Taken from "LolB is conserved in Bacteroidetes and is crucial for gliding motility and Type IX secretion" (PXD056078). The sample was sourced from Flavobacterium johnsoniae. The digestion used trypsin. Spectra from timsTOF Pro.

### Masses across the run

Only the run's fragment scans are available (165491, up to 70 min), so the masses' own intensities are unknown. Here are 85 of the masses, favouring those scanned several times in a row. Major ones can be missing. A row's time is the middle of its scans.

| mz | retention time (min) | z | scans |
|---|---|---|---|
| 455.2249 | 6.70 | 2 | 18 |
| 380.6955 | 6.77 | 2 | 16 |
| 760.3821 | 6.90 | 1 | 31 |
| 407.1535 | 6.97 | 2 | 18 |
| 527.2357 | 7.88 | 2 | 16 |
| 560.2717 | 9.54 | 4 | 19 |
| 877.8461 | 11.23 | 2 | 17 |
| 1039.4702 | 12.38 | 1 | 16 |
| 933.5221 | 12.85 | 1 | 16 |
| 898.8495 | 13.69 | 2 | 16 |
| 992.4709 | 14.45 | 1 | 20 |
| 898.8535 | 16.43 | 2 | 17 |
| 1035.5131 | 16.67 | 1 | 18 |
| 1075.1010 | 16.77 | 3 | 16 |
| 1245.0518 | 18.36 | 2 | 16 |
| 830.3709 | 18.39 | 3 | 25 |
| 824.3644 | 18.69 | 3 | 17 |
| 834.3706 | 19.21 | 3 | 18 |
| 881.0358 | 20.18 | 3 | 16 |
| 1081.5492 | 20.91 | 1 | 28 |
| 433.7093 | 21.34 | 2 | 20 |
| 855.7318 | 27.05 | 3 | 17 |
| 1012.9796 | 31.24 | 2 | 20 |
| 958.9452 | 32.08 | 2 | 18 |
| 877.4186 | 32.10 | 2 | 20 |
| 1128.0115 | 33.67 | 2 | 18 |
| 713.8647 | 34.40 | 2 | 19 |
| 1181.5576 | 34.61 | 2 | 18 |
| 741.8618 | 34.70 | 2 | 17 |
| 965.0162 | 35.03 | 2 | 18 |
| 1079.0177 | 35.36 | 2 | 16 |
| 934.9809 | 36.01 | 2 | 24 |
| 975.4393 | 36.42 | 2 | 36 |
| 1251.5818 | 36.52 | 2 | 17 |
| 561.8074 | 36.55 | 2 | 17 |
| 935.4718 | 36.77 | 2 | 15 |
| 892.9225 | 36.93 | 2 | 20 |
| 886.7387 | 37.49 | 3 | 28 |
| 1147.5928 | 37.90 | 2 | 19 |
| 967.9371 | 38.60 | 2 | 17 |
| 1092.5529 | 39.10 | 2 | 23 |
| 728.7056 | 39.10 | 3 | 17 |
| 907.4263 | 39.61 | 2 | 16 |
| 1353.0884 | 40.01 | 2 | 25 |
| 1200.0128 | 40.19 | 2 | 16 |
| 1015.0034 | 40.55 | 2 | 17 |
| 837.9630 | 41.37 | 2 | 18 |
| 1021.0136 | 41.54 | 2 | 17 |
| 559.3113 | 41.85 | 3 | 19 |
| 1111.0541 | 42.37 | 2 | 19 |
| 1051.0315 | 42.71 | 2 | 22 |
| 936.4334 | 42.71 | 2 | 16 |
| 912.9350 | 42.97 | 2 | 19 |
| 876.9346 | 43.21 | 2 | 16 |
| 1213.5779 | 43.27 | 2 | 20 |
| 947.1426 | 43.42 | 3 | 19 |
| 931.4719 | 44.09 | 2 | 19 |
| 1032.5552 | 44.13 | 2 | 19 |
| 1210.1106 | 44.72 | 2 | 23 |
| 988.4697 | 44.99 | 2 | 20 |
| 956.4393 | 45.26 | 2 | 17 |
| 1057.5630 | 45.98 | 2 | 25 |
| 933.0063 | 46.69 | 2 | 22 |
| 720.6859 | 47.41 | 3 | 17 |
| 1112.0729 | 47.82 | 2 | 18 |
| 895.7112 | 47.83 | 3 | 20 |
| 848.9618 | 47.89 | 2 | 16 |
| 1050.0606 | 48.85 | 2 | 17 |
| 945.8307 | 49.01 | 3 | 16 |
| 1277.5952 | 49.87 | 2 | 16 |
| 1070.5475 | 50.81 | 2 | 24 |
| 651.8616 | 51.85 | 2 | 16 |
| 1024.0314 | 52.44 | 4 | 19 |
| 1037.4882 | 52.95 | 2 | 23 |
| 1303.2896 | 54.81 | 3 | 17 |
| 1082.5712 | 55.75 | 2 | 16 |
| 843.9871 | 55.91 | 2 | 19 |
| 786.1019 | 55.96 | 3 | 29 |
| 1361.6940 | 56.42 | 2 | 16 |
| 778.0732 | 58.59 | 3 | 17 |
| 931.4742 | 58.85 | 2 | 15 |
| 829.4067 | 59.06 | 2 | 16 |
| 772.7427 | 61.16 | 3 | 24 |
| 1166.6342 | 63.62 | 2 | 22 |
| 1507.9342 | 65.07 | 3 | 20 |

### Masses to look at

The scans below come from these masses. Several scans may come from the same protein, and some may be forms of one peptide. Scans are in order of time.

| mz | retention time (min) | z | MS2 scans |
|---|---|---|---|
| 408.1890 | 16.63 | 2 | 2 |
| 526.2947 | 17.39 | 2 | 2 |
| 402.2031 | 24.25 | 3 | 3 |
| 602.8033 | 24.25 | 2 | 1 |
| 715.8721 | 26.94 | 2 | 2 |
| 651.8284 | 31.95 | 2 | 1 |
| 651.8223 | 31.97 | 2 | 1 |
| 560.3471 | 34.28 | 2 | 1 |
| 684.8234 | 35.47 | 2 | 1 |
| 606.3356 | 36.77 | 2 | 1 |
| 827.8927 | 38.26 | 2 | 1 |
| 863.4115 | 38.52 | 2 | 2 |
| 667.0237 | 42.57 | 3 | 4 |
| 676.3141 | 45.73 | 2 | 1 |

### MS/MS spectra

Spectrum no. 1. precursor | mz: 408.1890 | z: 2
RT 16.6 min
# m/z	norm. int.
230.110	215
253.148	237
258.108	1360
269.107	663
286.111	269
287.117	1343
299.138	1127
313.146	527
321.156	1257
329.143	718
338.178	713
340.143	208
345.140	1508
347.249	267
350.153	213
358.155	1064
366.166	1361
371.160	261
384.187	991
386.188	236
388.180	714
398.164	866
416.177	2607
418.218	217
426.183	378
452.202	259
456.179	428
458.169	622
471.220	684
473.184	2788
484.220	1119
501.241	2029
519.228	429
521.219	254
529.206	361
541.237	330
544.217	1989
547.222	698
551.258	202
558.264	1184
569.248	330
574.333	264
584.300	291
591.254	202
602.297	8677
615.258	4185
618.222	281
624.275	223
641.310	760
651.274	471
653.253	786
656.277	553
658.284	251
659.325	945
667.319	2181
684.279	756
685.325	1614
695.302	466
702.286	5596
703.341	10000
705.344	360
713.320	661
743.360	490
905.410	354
Candidates:
1. ISAADAMH, 99%
Source protein: MFS transporter, DHA2 family, multidrug resistance protein (SAMN05444388_102478, A0A1M6WX80)
Explained peaks:
m/z 287.117: y2
m/z 358.155: y3
m/z 473.184: y4
m/z 544.217: y5
m/z 615.258: y6
m/z 702.286: y7
m/z 269.107: y2-18
m/z 340.143: y3-18
m/z 684.279: y7-18
m/z 258.108: AAD internal
m/z 329.143: AADA internal
m/z 345.140: SAAD internal

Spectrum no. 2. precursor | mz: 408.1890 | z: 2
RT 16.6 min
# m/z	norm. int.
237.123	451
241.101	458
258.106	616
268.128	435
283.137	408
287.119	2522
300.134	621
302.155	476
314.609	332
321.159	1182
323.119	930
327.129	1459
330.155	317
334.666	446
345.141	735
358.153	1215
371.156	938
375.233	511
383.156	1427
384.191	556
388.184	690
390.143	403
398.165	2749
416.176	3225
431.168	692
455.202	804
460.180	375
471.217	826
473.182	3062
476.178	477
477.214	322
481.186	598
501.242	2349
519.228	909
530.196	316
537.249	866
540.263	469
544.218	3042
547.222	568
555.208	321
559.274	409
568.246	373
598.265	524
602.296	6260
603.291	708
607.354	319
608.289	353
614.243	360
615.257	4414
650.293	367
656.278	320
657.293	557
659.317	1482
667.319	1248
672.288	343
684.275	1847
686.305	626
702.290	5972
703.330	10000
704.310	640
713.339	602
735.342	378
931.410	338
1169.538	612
The same precursor as scan 1 and at about the same time. Recurring here: that scan's y2, y3, y4, y5, y6 and y7.
Candidates:
1. ISAADAMH, 99%
Source protein: MFS transporter, DHA2 family, multidrug resistance protein (SAMN05444388_102478, A0A1M6WX80)
Explained peaks:
m/z 287.119: y2
m/z 358.153: y3
m/z 473.182: y4
m/z 544.218: y5
m/z 615.257: y6
m/z 702.290: y7
m/z 684.275: y7-18
m/z 345.141: SAAD internal

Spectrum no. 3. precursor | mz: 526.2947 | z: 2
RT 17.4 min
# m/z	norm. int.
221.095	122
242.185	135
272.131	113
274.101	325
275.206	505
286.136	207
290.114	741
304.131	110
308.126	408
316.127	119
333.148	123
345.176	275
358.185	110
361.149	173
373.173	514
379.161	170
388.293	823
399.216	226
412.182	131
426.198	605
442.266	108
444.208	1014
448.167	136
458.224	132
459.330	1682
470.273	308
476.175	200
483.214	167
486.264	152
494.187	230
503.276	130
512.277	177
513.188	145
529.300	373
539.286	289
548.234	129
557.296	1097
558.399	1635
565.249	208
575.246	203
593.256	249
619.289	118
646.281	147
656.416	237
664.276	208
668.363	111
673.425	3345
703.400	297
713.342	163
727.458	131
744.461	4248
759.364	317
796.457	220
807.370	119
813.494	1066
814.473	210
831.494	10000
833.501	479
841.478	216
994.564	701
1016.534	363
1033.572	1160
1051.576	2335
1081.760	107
Candidates:
1. GYSADVALKK, 99%
Source protein: MFS transporter, DHA2 family, multidrug resistance protein (SAMN05444388_102478, A0A1M6WX80)
Explained peaks:
m/z 275.206: y2
m/z 388.293: y3
m/z 459.330: y4
m/z 558.399: y5
m/z 673.425: y6
m/z 744.461: y7
m/z 831.494: y8
m/z 994.564: y9
m/z 221.095: b2
m/z 308.126: b3
m/z 379.161: b4
m/z 494.187: b5
m/z 593.256: b6
m/z 813.494: y8-18
m/z 814.473: y8-17
m/z 290.114: b3-18
m/z 361.149: b4-18
m/z 476.175: b5-18
m/z 575.246: b6-18
m/z 646.281: b7-18
m/z 759.364: b8-18
m/z 1051.576: prec
m/z 242.185: LK internal
m/z 274.101: SAD internal
m/z 373.173: SADV internal

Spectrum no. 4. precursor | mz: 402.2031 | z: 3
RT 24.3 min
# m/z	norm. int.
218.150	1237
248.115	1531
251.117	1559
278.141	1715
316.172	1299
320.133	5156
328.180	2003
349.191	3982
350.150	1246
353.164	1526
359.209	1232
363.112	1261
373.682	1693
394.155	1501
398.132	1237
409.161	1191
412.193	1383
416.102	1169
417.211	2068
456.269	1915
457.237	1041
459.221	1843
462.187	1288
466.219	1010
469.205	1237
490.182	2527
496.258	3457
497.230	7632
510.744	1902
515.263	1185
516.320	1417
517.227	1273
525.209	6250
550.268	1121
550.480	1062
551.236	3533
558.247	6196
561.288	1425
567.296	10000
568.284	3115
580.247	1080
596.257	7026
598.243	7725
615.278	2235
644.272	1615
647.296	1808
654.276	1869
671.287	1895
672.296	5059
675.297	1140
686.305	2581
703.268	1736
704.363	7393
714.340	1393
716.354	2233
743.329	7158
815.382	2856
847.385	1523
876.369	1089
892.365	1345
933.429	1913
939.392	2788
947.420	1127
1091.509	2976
Candidates:
1. IAGMQHAFMAK, 99%
Source protein: MFS transporter, DHA2 family, multidrug resistance protein (SAMN05444388_102478, A0A1M6WX80)
Explained peaks:
m/z 218.150: y2
m/z 349.191: y3
m/z 496.258: y4
m/z 567.296: y5
m/z 704.363: y6
m/z 510.744: y9^2
m/z 1091.509: y10
m/z 550.268: y5-17
m/z 815.382: y7-17

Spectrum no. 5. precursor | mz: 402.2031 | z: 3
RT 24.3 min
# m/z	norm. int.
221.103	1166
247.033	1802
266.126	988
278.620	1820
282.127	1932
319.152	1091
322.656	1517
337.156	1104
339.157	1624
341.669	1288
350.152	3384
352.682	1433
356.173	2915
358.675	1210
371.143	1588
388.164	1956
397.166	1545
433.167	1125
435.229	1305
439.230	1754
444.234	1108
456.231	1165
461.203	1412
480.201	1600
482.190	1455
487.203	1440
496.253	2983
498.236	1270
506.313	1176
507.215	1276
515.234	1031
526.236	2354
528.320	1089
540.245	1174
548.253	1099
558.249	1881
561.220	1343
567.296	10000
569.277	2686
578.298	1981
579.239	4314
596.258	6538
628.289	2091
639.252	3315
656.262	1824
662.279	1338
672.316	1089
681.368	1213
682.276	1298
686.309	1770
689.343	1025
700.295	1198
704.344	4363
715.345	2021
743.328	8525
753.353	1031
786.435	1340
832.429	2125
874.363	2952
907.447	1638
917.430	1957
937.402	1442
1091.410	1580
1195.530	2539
Candidates:
1. IAGMQHAFMAK, 90%
Source protein: MFS transporter, DHA2 family, multidrug resistance protein (SAMN05444388_102478, A0A1M6WX80)
Explained peaks:
m/z 496.253: y4
m/z 567.296: y5
m/z 704.344: y6
m/z 352.682: y6^2
m/z 832.429: y7

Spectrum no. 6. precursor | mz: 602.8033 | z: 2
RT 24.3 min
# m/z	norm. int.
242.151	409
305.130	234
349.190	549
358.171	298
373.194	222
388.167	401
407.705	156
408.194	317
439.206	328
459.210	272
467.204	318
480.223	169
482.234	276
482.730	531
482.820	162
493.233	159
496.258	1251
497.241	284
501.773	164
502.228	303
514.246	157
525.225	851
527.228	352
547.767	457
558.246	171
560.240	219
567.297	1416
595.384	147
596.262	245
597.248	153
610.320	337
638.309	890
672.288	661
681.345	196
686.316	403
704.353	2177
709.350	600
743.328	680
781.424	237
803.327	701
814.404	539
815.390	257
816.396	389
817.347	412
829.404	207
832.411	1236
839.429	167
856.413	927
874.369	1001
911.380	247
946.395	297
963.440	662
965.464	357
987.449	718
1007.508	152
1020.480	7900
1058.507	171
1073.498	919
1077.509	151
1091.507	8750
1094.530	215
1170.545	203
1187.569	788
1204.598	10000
Same neutral mass as scan 4, at another charge and at about the same time. The peaks in common include scan 4's y3, y4, y5, y6 and y10.
Candidates:
1. IAGMQHAFMAK, 99%
Source protein: MFS transporter, DHA2 family, multidrug resistance protein (SAMN05444388_102478, A0A1M6WX80)
Explained peaks:
m/z 349.190: y3
m/z 496.258: y4
m/z 567.297: y5
m/z 704.353: y6
m/z 832.411: y7
m/z 963.440: y8
m/z 482.234: y8^2
m/z 1020.480: y9
m/z 1091.507: y10
m/z 242.151: b3
m/z 373.194: b4
m/z 638.309: b6
m/z 709.350: b7
m/z 856.413: b8
m/z 987.449: b9
m/z 1058.507: b10
m/z 815.390: y7-17
m/z 408.194: y7-17^2
m/z 502.228: y9-17^2
m/z 1204.598: prec
m/z 388.167: AGMQ internal

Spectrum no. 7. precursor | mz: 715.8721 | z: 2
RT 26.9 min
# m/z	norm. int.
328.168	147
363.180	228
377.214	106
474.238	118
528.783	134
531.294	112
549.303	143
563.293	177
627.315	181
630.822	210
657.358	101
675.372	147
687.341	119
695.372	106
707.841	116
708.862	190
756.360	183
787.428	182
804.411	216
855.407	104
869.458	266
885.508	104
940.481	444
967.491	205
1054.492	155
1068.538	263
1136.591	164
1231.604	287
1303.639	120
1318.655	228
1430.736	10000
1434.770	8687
Candidates:
1. KAYQAIEYSVMK, 90%
Source protein: MFS transporter, DHA2 family, multidrug resistance protein (SAMN05444388_102478, A0A1M6WX80)
Explained peaks:
m/z 627.315: y5
m/z 756.360: y6
m/z 869.458: y7
m/z 940.481: y8
m/z 1068.538: y9
m/z 1231.604: y10
m/z 675.372: b6
m/z 967.491: b8
m/z 474.238: b4-17
m/z 1430.736: prec

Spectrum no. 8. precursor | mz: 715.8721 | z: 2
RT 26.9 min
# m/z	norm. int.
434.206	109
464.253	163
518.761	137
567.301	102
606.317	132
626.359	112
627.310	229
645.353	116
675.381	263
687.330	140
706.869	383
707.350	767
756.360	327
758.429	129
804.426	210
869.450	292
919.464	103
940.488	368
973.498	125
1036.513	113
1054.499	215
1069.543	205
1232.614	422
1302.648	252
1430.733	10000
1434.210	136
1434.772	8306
The same precursor as scan 7 and at about the same time. Shared peaks include that scan's b6, y5, y6, y7 and y8.
Candidates:
1. KAYQAIEYSVMK, 90%
Source protein: MFS transporter, DHA2 family, multidrug resistance protein (SAMN05444388_102478, A0A1M6WX80)
Explained peaks:
m/z 464.253: y4
m/z 627.310: y5
m/z 756.360: y6
m/z 869.450: y7
m/z 940.488: y8
m/z 1302.648: y11
m/z 675.381: b6
m/z 804.426: b7
m/z 1036.513: b9-18
m/z 518.761: b9-18^2
m/z 706.869: prec-18^2
m/z 707.350: prec-17^2
m/z 1430.733: prec

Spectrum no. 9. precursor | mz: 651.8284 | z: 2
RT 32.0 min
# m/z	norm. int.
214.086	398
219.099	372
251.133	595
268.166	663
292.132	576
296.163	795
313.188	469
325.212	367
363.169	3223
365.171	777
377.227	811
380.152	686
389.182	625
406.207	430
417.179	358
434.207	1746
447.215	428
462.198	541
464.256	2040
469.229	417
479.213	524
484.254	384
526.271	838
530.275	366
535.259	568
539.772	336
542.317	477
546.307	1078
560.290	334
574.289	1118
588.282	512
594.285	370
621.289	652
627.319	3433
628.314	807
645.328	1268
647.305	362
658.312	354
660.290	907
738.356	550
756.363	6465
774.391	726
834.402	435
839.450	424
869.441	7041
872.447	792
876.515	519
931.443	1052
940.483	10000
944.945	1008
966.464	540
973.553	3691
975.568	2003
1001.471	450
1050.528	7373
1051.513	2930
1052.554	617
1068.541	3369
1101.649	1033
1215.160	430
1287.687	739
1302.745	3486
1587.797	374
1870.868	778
Compared with scan 7, the neutral mass is about 128.09 Da lighter. Recurring here: that scan's y5, y6, y7, y8 and y9.
Candidates:
1. AYQAIEYSVMK, 99%
Source protein: MFS transporter, DHA2 family, multidrug resistance protein (SAMN05444388_102478, A0A1M6WX80)
Explained peaks:
m/z 377.227: y3
m/z 464.256: y4
m/z 627.319: y5
m/z 756.363: y6
m/z 869.441: y7
m/z 940.483: y8
m/z 1068.541: y9
m/z 363.169: b3
m/z 434.207: b4
m/z 738.356: y6-18
m/z 1050.528: y9-18
m/z 1051.513: y9-17
m/z 417.179: b4-17
m/z 658.312: b6-18
m/z 406.207: a4
m/z 292.132: YQ internal
m/z 313.188: QAI internal
m/z 479.213: EYSV internal

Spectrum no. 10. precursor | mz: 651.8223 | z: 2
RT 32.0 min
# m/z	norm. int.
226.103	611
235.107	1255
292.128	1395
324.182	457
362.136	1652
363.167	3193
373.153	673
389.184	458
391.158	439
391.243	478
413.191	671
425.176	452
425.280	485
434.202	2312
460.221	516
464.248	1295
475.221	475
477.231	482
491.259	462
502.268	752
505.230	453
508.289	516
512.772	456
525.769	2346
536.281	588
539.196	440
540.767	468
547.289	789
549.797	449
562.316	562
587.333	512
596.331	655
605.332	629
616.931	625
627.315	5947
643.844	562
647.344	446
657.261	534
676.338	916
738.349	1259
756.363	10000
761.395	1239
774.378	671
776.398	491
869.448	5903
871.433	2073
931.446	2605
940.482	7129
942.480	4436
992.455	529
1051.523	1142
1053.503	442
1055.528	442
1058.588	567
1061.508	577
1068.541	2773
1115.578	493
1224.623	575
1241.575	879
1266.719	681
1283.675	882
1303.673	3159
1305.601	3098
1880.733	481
Same precursor as scan 9 and at about the same time. Recurring here: that scan's b3, b4, y4, y5, y6, y7, y8 and y9.
Candidates:
1. AYQAIEYSVMK, 99%
Source protein: MFS transporter, DHA2 family, multidrug resistance protein (SAMN05444388_102478, A0A1M6WX80)
Explained peaks:
m/z 464.248: y4
m/z 627.315: y5
m/z 756.363: y6
m/z 869.448: y7
m/z 940.482: y8
m/z 1068.541: y9
m/z 235.107: b2
m/z 363.167: b3
m/z 434.202: b4
m/z 547.289: b5
m/z 676.338: b6
m/z 738.349: y6-18
m/z 1051.523: y9-17
m/z 525.769: y9-18^2
m/z 292.128: YQ internal

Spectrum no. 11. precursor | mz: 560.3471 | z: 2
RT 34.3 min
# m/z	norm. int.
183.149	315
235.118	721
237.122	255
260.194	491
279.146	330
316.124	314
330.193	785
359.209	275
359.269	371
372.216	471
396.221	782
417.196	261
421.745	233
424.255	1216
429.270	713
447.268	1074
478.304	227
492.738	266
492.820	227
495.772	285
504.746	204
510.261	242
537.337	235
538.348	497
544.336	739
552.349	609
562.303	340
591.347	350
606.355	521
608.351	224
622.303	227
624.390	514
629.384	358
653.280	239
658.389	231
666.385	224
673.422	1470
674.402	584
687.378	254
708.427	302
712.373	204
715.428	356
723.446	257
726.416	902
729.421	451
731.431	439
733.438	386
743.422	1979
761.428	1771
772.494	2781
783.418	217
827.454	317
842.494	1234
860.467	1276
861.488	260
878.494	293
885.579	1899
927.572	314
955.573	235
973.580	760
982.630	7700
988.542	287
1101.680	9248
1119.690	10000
Candidates:
1. HPIVNLSVLK, 99%
Source protein: MFS transporter, DHA2 family, multidrug resistance protein (SAMN05444388_102478, A0A1M6WX80)
Explained peaks:
m/z 260.194: y2
m/z 359.269: y3
m/z 673.422: y6
m/z 772.494: y7
m/z 885.579: y8
m/z 982.630: y9
m/z 235.118: b2
m/z 447.268: b4
m/z 674.402: b6
m/z 761.428: b7
m/z 973.580: b9
m/z 429.270: y4-17
m/z 330.193: b3-18
m/z 743.422: b7-18
m/z 372.216: b7-18^2
m/z 842.494: b8-18
m/z 421.745: b8-18^2
m/z 955.573: b9-18
m/z 733.438: a7
m/z 1119.690: prec
m/z 424.255: PIVN internal
m/z 537.337: PIVNL internal

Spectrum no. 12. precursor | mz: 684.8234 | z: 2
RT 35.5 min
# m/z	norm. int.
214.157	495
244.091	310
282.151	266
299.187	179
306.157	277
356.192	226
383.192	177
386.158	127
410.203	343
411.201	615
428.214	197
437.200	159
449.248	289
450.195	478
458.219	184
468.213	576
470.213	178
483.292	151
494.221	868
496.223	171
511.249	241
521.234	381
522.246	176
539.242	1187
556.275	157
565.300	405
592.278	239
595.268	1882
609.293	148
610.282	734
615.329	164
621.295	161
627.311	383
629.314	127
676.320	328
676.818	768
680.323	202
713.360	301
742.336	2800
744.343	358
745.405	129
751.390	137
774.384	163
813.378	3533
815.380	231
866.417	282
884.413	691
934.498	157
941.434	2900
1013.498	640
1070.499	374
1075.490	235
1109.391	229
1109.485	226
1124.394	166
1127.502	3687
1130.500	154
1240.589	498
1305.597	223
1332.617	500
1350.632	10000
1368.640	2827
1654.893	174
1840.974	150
Candidates:
1. QIGEGAAFTGMMR, 99%
Source protein: MFS transporter, DHA2 family, multidrug resistance protein (SAMN05444388_102478, A0A1M6WX80)
Explained peaks:
m/z 306.157: y2
m/z 437.200: y3
m/z 494.221: y4
m/z 595.268: y5
m/z 742.336: y6
m/z 813.378: y7
m/z 884.413: y8
m/z 941.434: y9
m/z 1127.502: y11
m/z 1240.589: y12
m/z 428.214: b4
m/z 556.275: b6
m/z 627.311: b7
m/z 774.384: b8
m/z 866.417: y8-18
m/z 1109.485: y11-18
m/z 410.203: b4-18
m/z 468.213: b5-17
m/z 539.242: b6-17
m/z 609.293: b7-18
m/z 610.282: b7-17
m/z 214.157: a2
m/z 676.320: prec-17^2
m/z 1368.640: prec
m/z 244.091: GEG internal
Further peaks fit a co-eluting peptide: NQIFSVDPYTGK (2+), giving b3 356.192, y5 565.300, y6 680.323, y9 1013.498

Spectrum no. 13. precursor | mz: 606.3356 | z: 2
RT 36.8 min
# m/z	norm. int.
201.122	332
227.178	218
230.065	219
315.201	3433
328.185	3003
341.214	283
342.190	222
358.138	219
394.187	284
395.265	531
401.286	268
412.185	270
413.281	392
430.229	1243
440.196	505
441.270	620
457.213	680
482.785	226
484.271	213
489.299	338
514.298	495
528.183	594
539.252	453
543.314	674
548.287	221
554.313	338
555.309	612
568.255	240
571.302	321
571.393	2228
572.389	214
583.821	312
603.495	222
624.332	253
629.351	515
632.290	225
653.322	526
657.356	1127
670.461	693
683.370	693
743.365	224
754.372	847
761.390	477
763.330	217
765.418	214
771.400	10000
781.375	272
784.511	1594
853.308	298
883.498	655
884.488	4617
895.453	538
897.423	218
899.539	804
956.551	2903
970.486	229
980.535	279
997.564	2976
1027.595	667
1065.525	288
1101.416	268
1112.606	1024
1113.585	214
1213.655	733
Candidates:
1. VDLINNLDPAK, 99%
Source protein: MFS transporter, DHA2 family, multidrug resistance protein (SAMN05444388_102478, A0A1M6WX80)
Explained peaks:
m/z 315.201: y3
m/z 430.229: y4
m/z 543.314: y5
m/z 657.356: y6
m/z 771.400: y7
m/z 884.488: y8
m/z 997.564: y9
m/z 1112.606: y10
m/z 328.185: b3
m/z 441.270: b4
m/z 555.309: b5
m/z 201.122: y2-17
m/z 754.372: y7-17
m/z 980.535: y9-17
m/z 548.287: y10-17^2
m/z 765.418: b7-17
Further peaks fit a co-eluting peptide: GEAGDNVGLLLR (2+), giving y3 401.286, y5 571.393, y6 670.461, y9 956.551, y10 1027.595

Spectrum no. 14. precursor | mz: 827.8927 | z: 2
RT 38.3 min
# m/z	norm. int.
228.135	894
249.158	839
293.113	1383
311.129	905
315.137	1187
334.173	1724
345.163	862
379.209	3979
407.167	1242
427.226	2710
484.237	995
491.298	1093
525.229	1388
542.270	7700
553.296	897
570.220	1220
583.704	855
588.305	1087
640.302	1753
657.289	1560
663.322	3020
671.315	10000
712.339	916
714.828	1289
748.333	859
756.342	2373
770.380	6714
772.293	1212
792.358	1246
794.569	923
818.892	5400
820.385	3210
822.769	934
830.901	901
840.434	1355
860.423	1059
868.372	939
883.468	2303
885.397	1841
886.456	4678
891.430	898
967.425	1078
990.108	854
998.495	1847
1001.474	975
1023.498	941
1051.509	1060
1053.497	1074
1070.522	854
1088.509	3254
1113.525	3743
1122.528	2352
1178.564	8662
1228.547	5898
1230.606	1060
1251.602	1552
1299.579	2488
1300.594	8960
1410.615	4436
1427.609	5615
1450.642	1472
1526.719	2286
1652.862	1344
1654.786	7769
Candidates:
1. GAVQADDDLVEYGFR, 99%
Source protein: MFS transporter, DHA2 family, multidrug resistance protein (SAMN05444388_102478, A0A1M6WX80)
Explained peaks:
m/z 379.209: y3
m/z 542.270: y4
m/z 671.315: y5
m/z 770.380: y6
m/z 883.468: y7
m/z 998.495: y8
m/z 1228.547: y10
m/z 1299.579: y11
m/z 1526.719: y13
m/z 228.135: b3
m/z 427.226: b5
m/z 657.289: b7
m/z 885.397: b9
m/z 1113.525: b11
m/z 1410.615: y12-17
m/z 525.229: b6-17
m/z 868.372: b9-17
m/z 967.425: b10-17
m/z 818.892: prec-18^2
m/z 293.113: EY internal

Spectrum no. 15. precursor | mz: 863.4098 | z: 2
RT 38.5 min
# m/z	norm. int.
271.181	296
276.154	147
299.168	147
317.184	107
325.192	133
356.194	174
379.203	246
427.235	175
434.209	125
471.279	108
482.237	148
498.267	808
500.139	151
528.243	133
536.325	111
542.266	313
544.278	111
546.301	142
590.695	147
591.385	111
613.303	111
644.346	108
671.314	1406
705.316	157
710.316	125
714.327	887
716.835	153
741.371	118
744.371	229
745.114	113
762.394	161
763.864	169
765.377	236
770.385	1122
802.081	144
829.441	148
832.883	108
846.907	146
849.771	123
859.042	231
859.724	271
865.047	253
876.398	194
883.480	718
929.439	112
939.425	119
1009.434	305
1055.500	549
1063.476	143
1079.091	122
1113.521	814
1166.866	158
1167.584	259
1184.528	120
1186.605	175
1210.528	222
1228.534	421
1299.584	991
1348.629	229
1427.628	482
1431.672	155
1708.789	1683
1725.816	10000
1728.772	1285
Compared with scan 14, this peptide measures about 71.03 Da heavier. Recurring here: scan 14's y3, y4, y5, y6, y7, y10 and y11. Shifted by that mass: that scan's b3 to 299.168 (b4 here), b5 to 498.267 (b6 here).
Candidates:
1. AGAVQADDDLVEYGFR, 99%
Source protein: MFS transporter, DHA2 family, multidrug resistance protein (SAMN05444388_102478, A0A1M6WX80)
Explained peaks:
m/z 379.203: y3
m/z 542.266: y4
m/z 671.314: y5
m/z 770.385: y6
m/z 883.480: y7
m/z 1113.521: y9
m/z 1228.534: y10
m/z 1299.584: y11
m/z 1427.628: y12
m/z 714.327: y12^2
m/z 763.864: y13^2
m/z 299.168: b4
m/z 427.235: b5
m/z 498.267: b6
m/z 613.303: b7
m/z 1055.500: b11
m/z 1184.528: b12
m/z 1210.528: y10-18
m/z 705.316: y12-18^2
m/z 710.316: b8-18
m/z 1725.816: prec
m/z 356.194: GAVQ internal

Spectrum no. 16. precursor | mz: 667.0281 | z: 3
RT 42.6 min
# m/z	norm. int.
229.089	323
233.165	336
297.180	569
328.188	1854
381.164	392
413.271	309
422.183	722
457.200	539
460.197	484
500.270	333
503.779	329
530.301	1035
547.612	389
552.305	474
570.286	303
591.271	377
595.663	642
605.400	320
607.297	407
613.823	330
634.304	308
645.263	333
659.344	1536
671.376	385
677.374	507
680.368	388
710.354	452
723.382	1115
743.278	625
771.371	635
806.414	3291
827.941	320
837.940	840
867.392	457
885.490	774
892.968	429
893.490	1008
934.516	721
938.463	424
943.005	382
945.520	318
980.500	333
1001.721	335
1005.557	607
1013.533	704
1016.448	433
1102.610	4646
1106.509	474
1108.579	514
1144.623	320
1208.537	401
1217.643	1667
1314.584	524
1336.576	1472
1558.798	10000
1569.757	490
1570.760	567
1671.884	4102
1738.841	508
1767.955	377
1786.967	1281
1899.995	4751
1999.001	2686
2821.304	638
Against scan 13, the neutral mass is about 787.41 Da heavier. Recurring here: scan 13's b3. Moved by the same mass: that scan's y3 to 1102.610 (y9 here), y4 to 1217.643 (y10 here), y7 to 1558.798 (y13 here), y8 to 1671.884 (y14 here), y10 to 1899.995 (y16 here).
Candidates:
1. VDLINNLDPAKFEVQQR, 99%
Source protein: MFS transporter, DHA2 family, multidrug resistance protein (SAMN05444388_102478, A0A1M6WX80)
Explained peaks:
m/z 530.301: y4
m/z 659.344: y5
m/z 806.414: y6
m/z 934.516: y7
m/z 1005.557: y8
m/z 1102.610: y9
m/z 1217.643: y10
m/z 1558.798: y13
m/z 1671.884: y14
m/z 595.663: y15^3
m/z 1899.995: y16
m/z 328.188: b3
m/z 827.941: y14-17^2
m/z 1767.955: y15-17

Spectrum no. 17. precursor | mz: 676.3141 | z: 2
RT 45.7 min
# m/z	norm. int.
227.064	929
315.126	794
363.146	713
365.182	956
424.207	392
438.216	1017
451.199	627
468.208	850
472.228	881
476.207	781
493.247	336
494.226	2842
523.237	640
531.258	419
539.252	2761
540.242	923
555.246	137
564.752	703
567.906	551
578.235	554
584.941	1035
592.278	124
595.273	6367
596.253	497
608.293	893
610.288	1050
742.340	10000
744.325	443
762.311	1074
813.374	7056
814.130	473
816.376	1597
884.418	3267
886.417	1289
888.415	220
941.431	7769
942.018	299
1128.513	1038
Compared with scan 12, this peptide measures about 17.02 Da lighter. The peaks in common include scan 12's y4, y5, y6, y7, y8 and y9. Moved by the same mass: scan 12's b6 to 539.252, b7 to 610.288.
Candidates:
1. [Gln->pyro-Glu]-QIGEGAAFTGMMR, 99%
Source protein: MFS transporter, DHA2 family, multidrug resistance protein (SAMN05444388_102478, A0A1M6WX80)
Explained peaks:
m/z 494.226: y4
m/z 595.273: y5
m/z 742.340: y6
m/z 813.374: y7
m/z 884.418: y8
m/z 941.431: y9
m/z 468.208: b5
m/z 539.252: b6
m/z 610.288: b7
m/z 578.235: y5-17
m/z 555.246: y11-18^2
m/z 592.278: b7-18

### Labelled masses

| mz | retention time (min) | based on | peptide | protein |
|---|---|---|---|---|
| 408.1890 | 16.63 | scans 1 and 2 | ISAADAMH | MFS transporter, DHA2 family, multidrug resistance protein (A0A1M6WX80) |
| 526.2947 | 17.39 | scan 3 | GYSADVALKK | MFS transporter, DHA2 family, multidrug resistance protein (A0A1M6WX80) |
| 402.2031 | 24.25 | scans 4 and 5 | IAGMQHAFMAK | MFS transporter, DHA2 family, multidrug resistance protein (A0A1M6WX80) |
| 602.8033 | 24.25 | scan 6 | IAGMQHAFMAK | MFS transporter, DHA2 family, multidrug resistance protein (A0A1M6WX80) |
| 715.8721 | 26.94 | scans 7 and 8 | KAYQAIEYSVMK | MFS transporter, DHA2 family, multidrug resistance protein (A0A1M6WX80) |
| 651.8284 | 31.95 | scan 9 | AYQAIEYSVMK | MFS transporter, DHA2 family, multidrug resistance protein (A0A1M6WX80) |
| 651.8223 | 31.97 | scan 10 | AYQAIEYSVMK | MFS transporter, DHA2 family, multidrug resistance protein (A0A1M6WX80) |
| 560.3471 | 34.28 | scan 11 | HPIVNLSVLK | MFS transporter, DHA2 family, multidrug resistance protein (A0A1M6WX80) |
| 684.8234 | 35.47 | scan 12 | QIGEGAAFTGMMR | MFS transporter, DHA2 family, multidrug resistance protein (A0A1M6WX80) |
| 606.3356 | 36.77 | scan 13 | VDLINNLDPAK | MFS transporter, DHA2 family, multidrug resistance protein (A0A1M6WX80) |
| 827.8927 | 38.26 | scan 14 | GAVQADDDLVEYGFR | MFS transporter, DHA2 family, multidrug resistance protein (A0A1M6WX80) |
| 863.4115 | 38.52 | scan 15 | AGAVQADDDLVEYGFR | MFS transporter, DHA2 family, multidrug resistance protein (A0A1M6WX80) |
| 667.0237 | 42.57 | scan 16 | VDLINNLDPAKFEVQQR | MFS transporter, DHA2 family, multidrug resistance protein (A0A1M6WX80) |
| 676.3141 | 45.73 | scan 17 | [Gln->pyro-Glu]-QIGEGAAFTGMMR | MFS transporter, DHA2 family, multidrug resistance protein (A0A1M6WX80) |

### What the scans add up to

- Scans 1, 2, 3, 4, 5, 6, 7, 8, 9, 10, 11, 12, 13, 14, 15, 16 and 17: 11 peptides of MFS transporter, DHA2 family, multidrug resistance protein (SAMN05444388_102478, A0A1M6WX80). These scans cover residues 2-17, 265-274, 403-415, 439-487 and 522-529 of its 529 residues.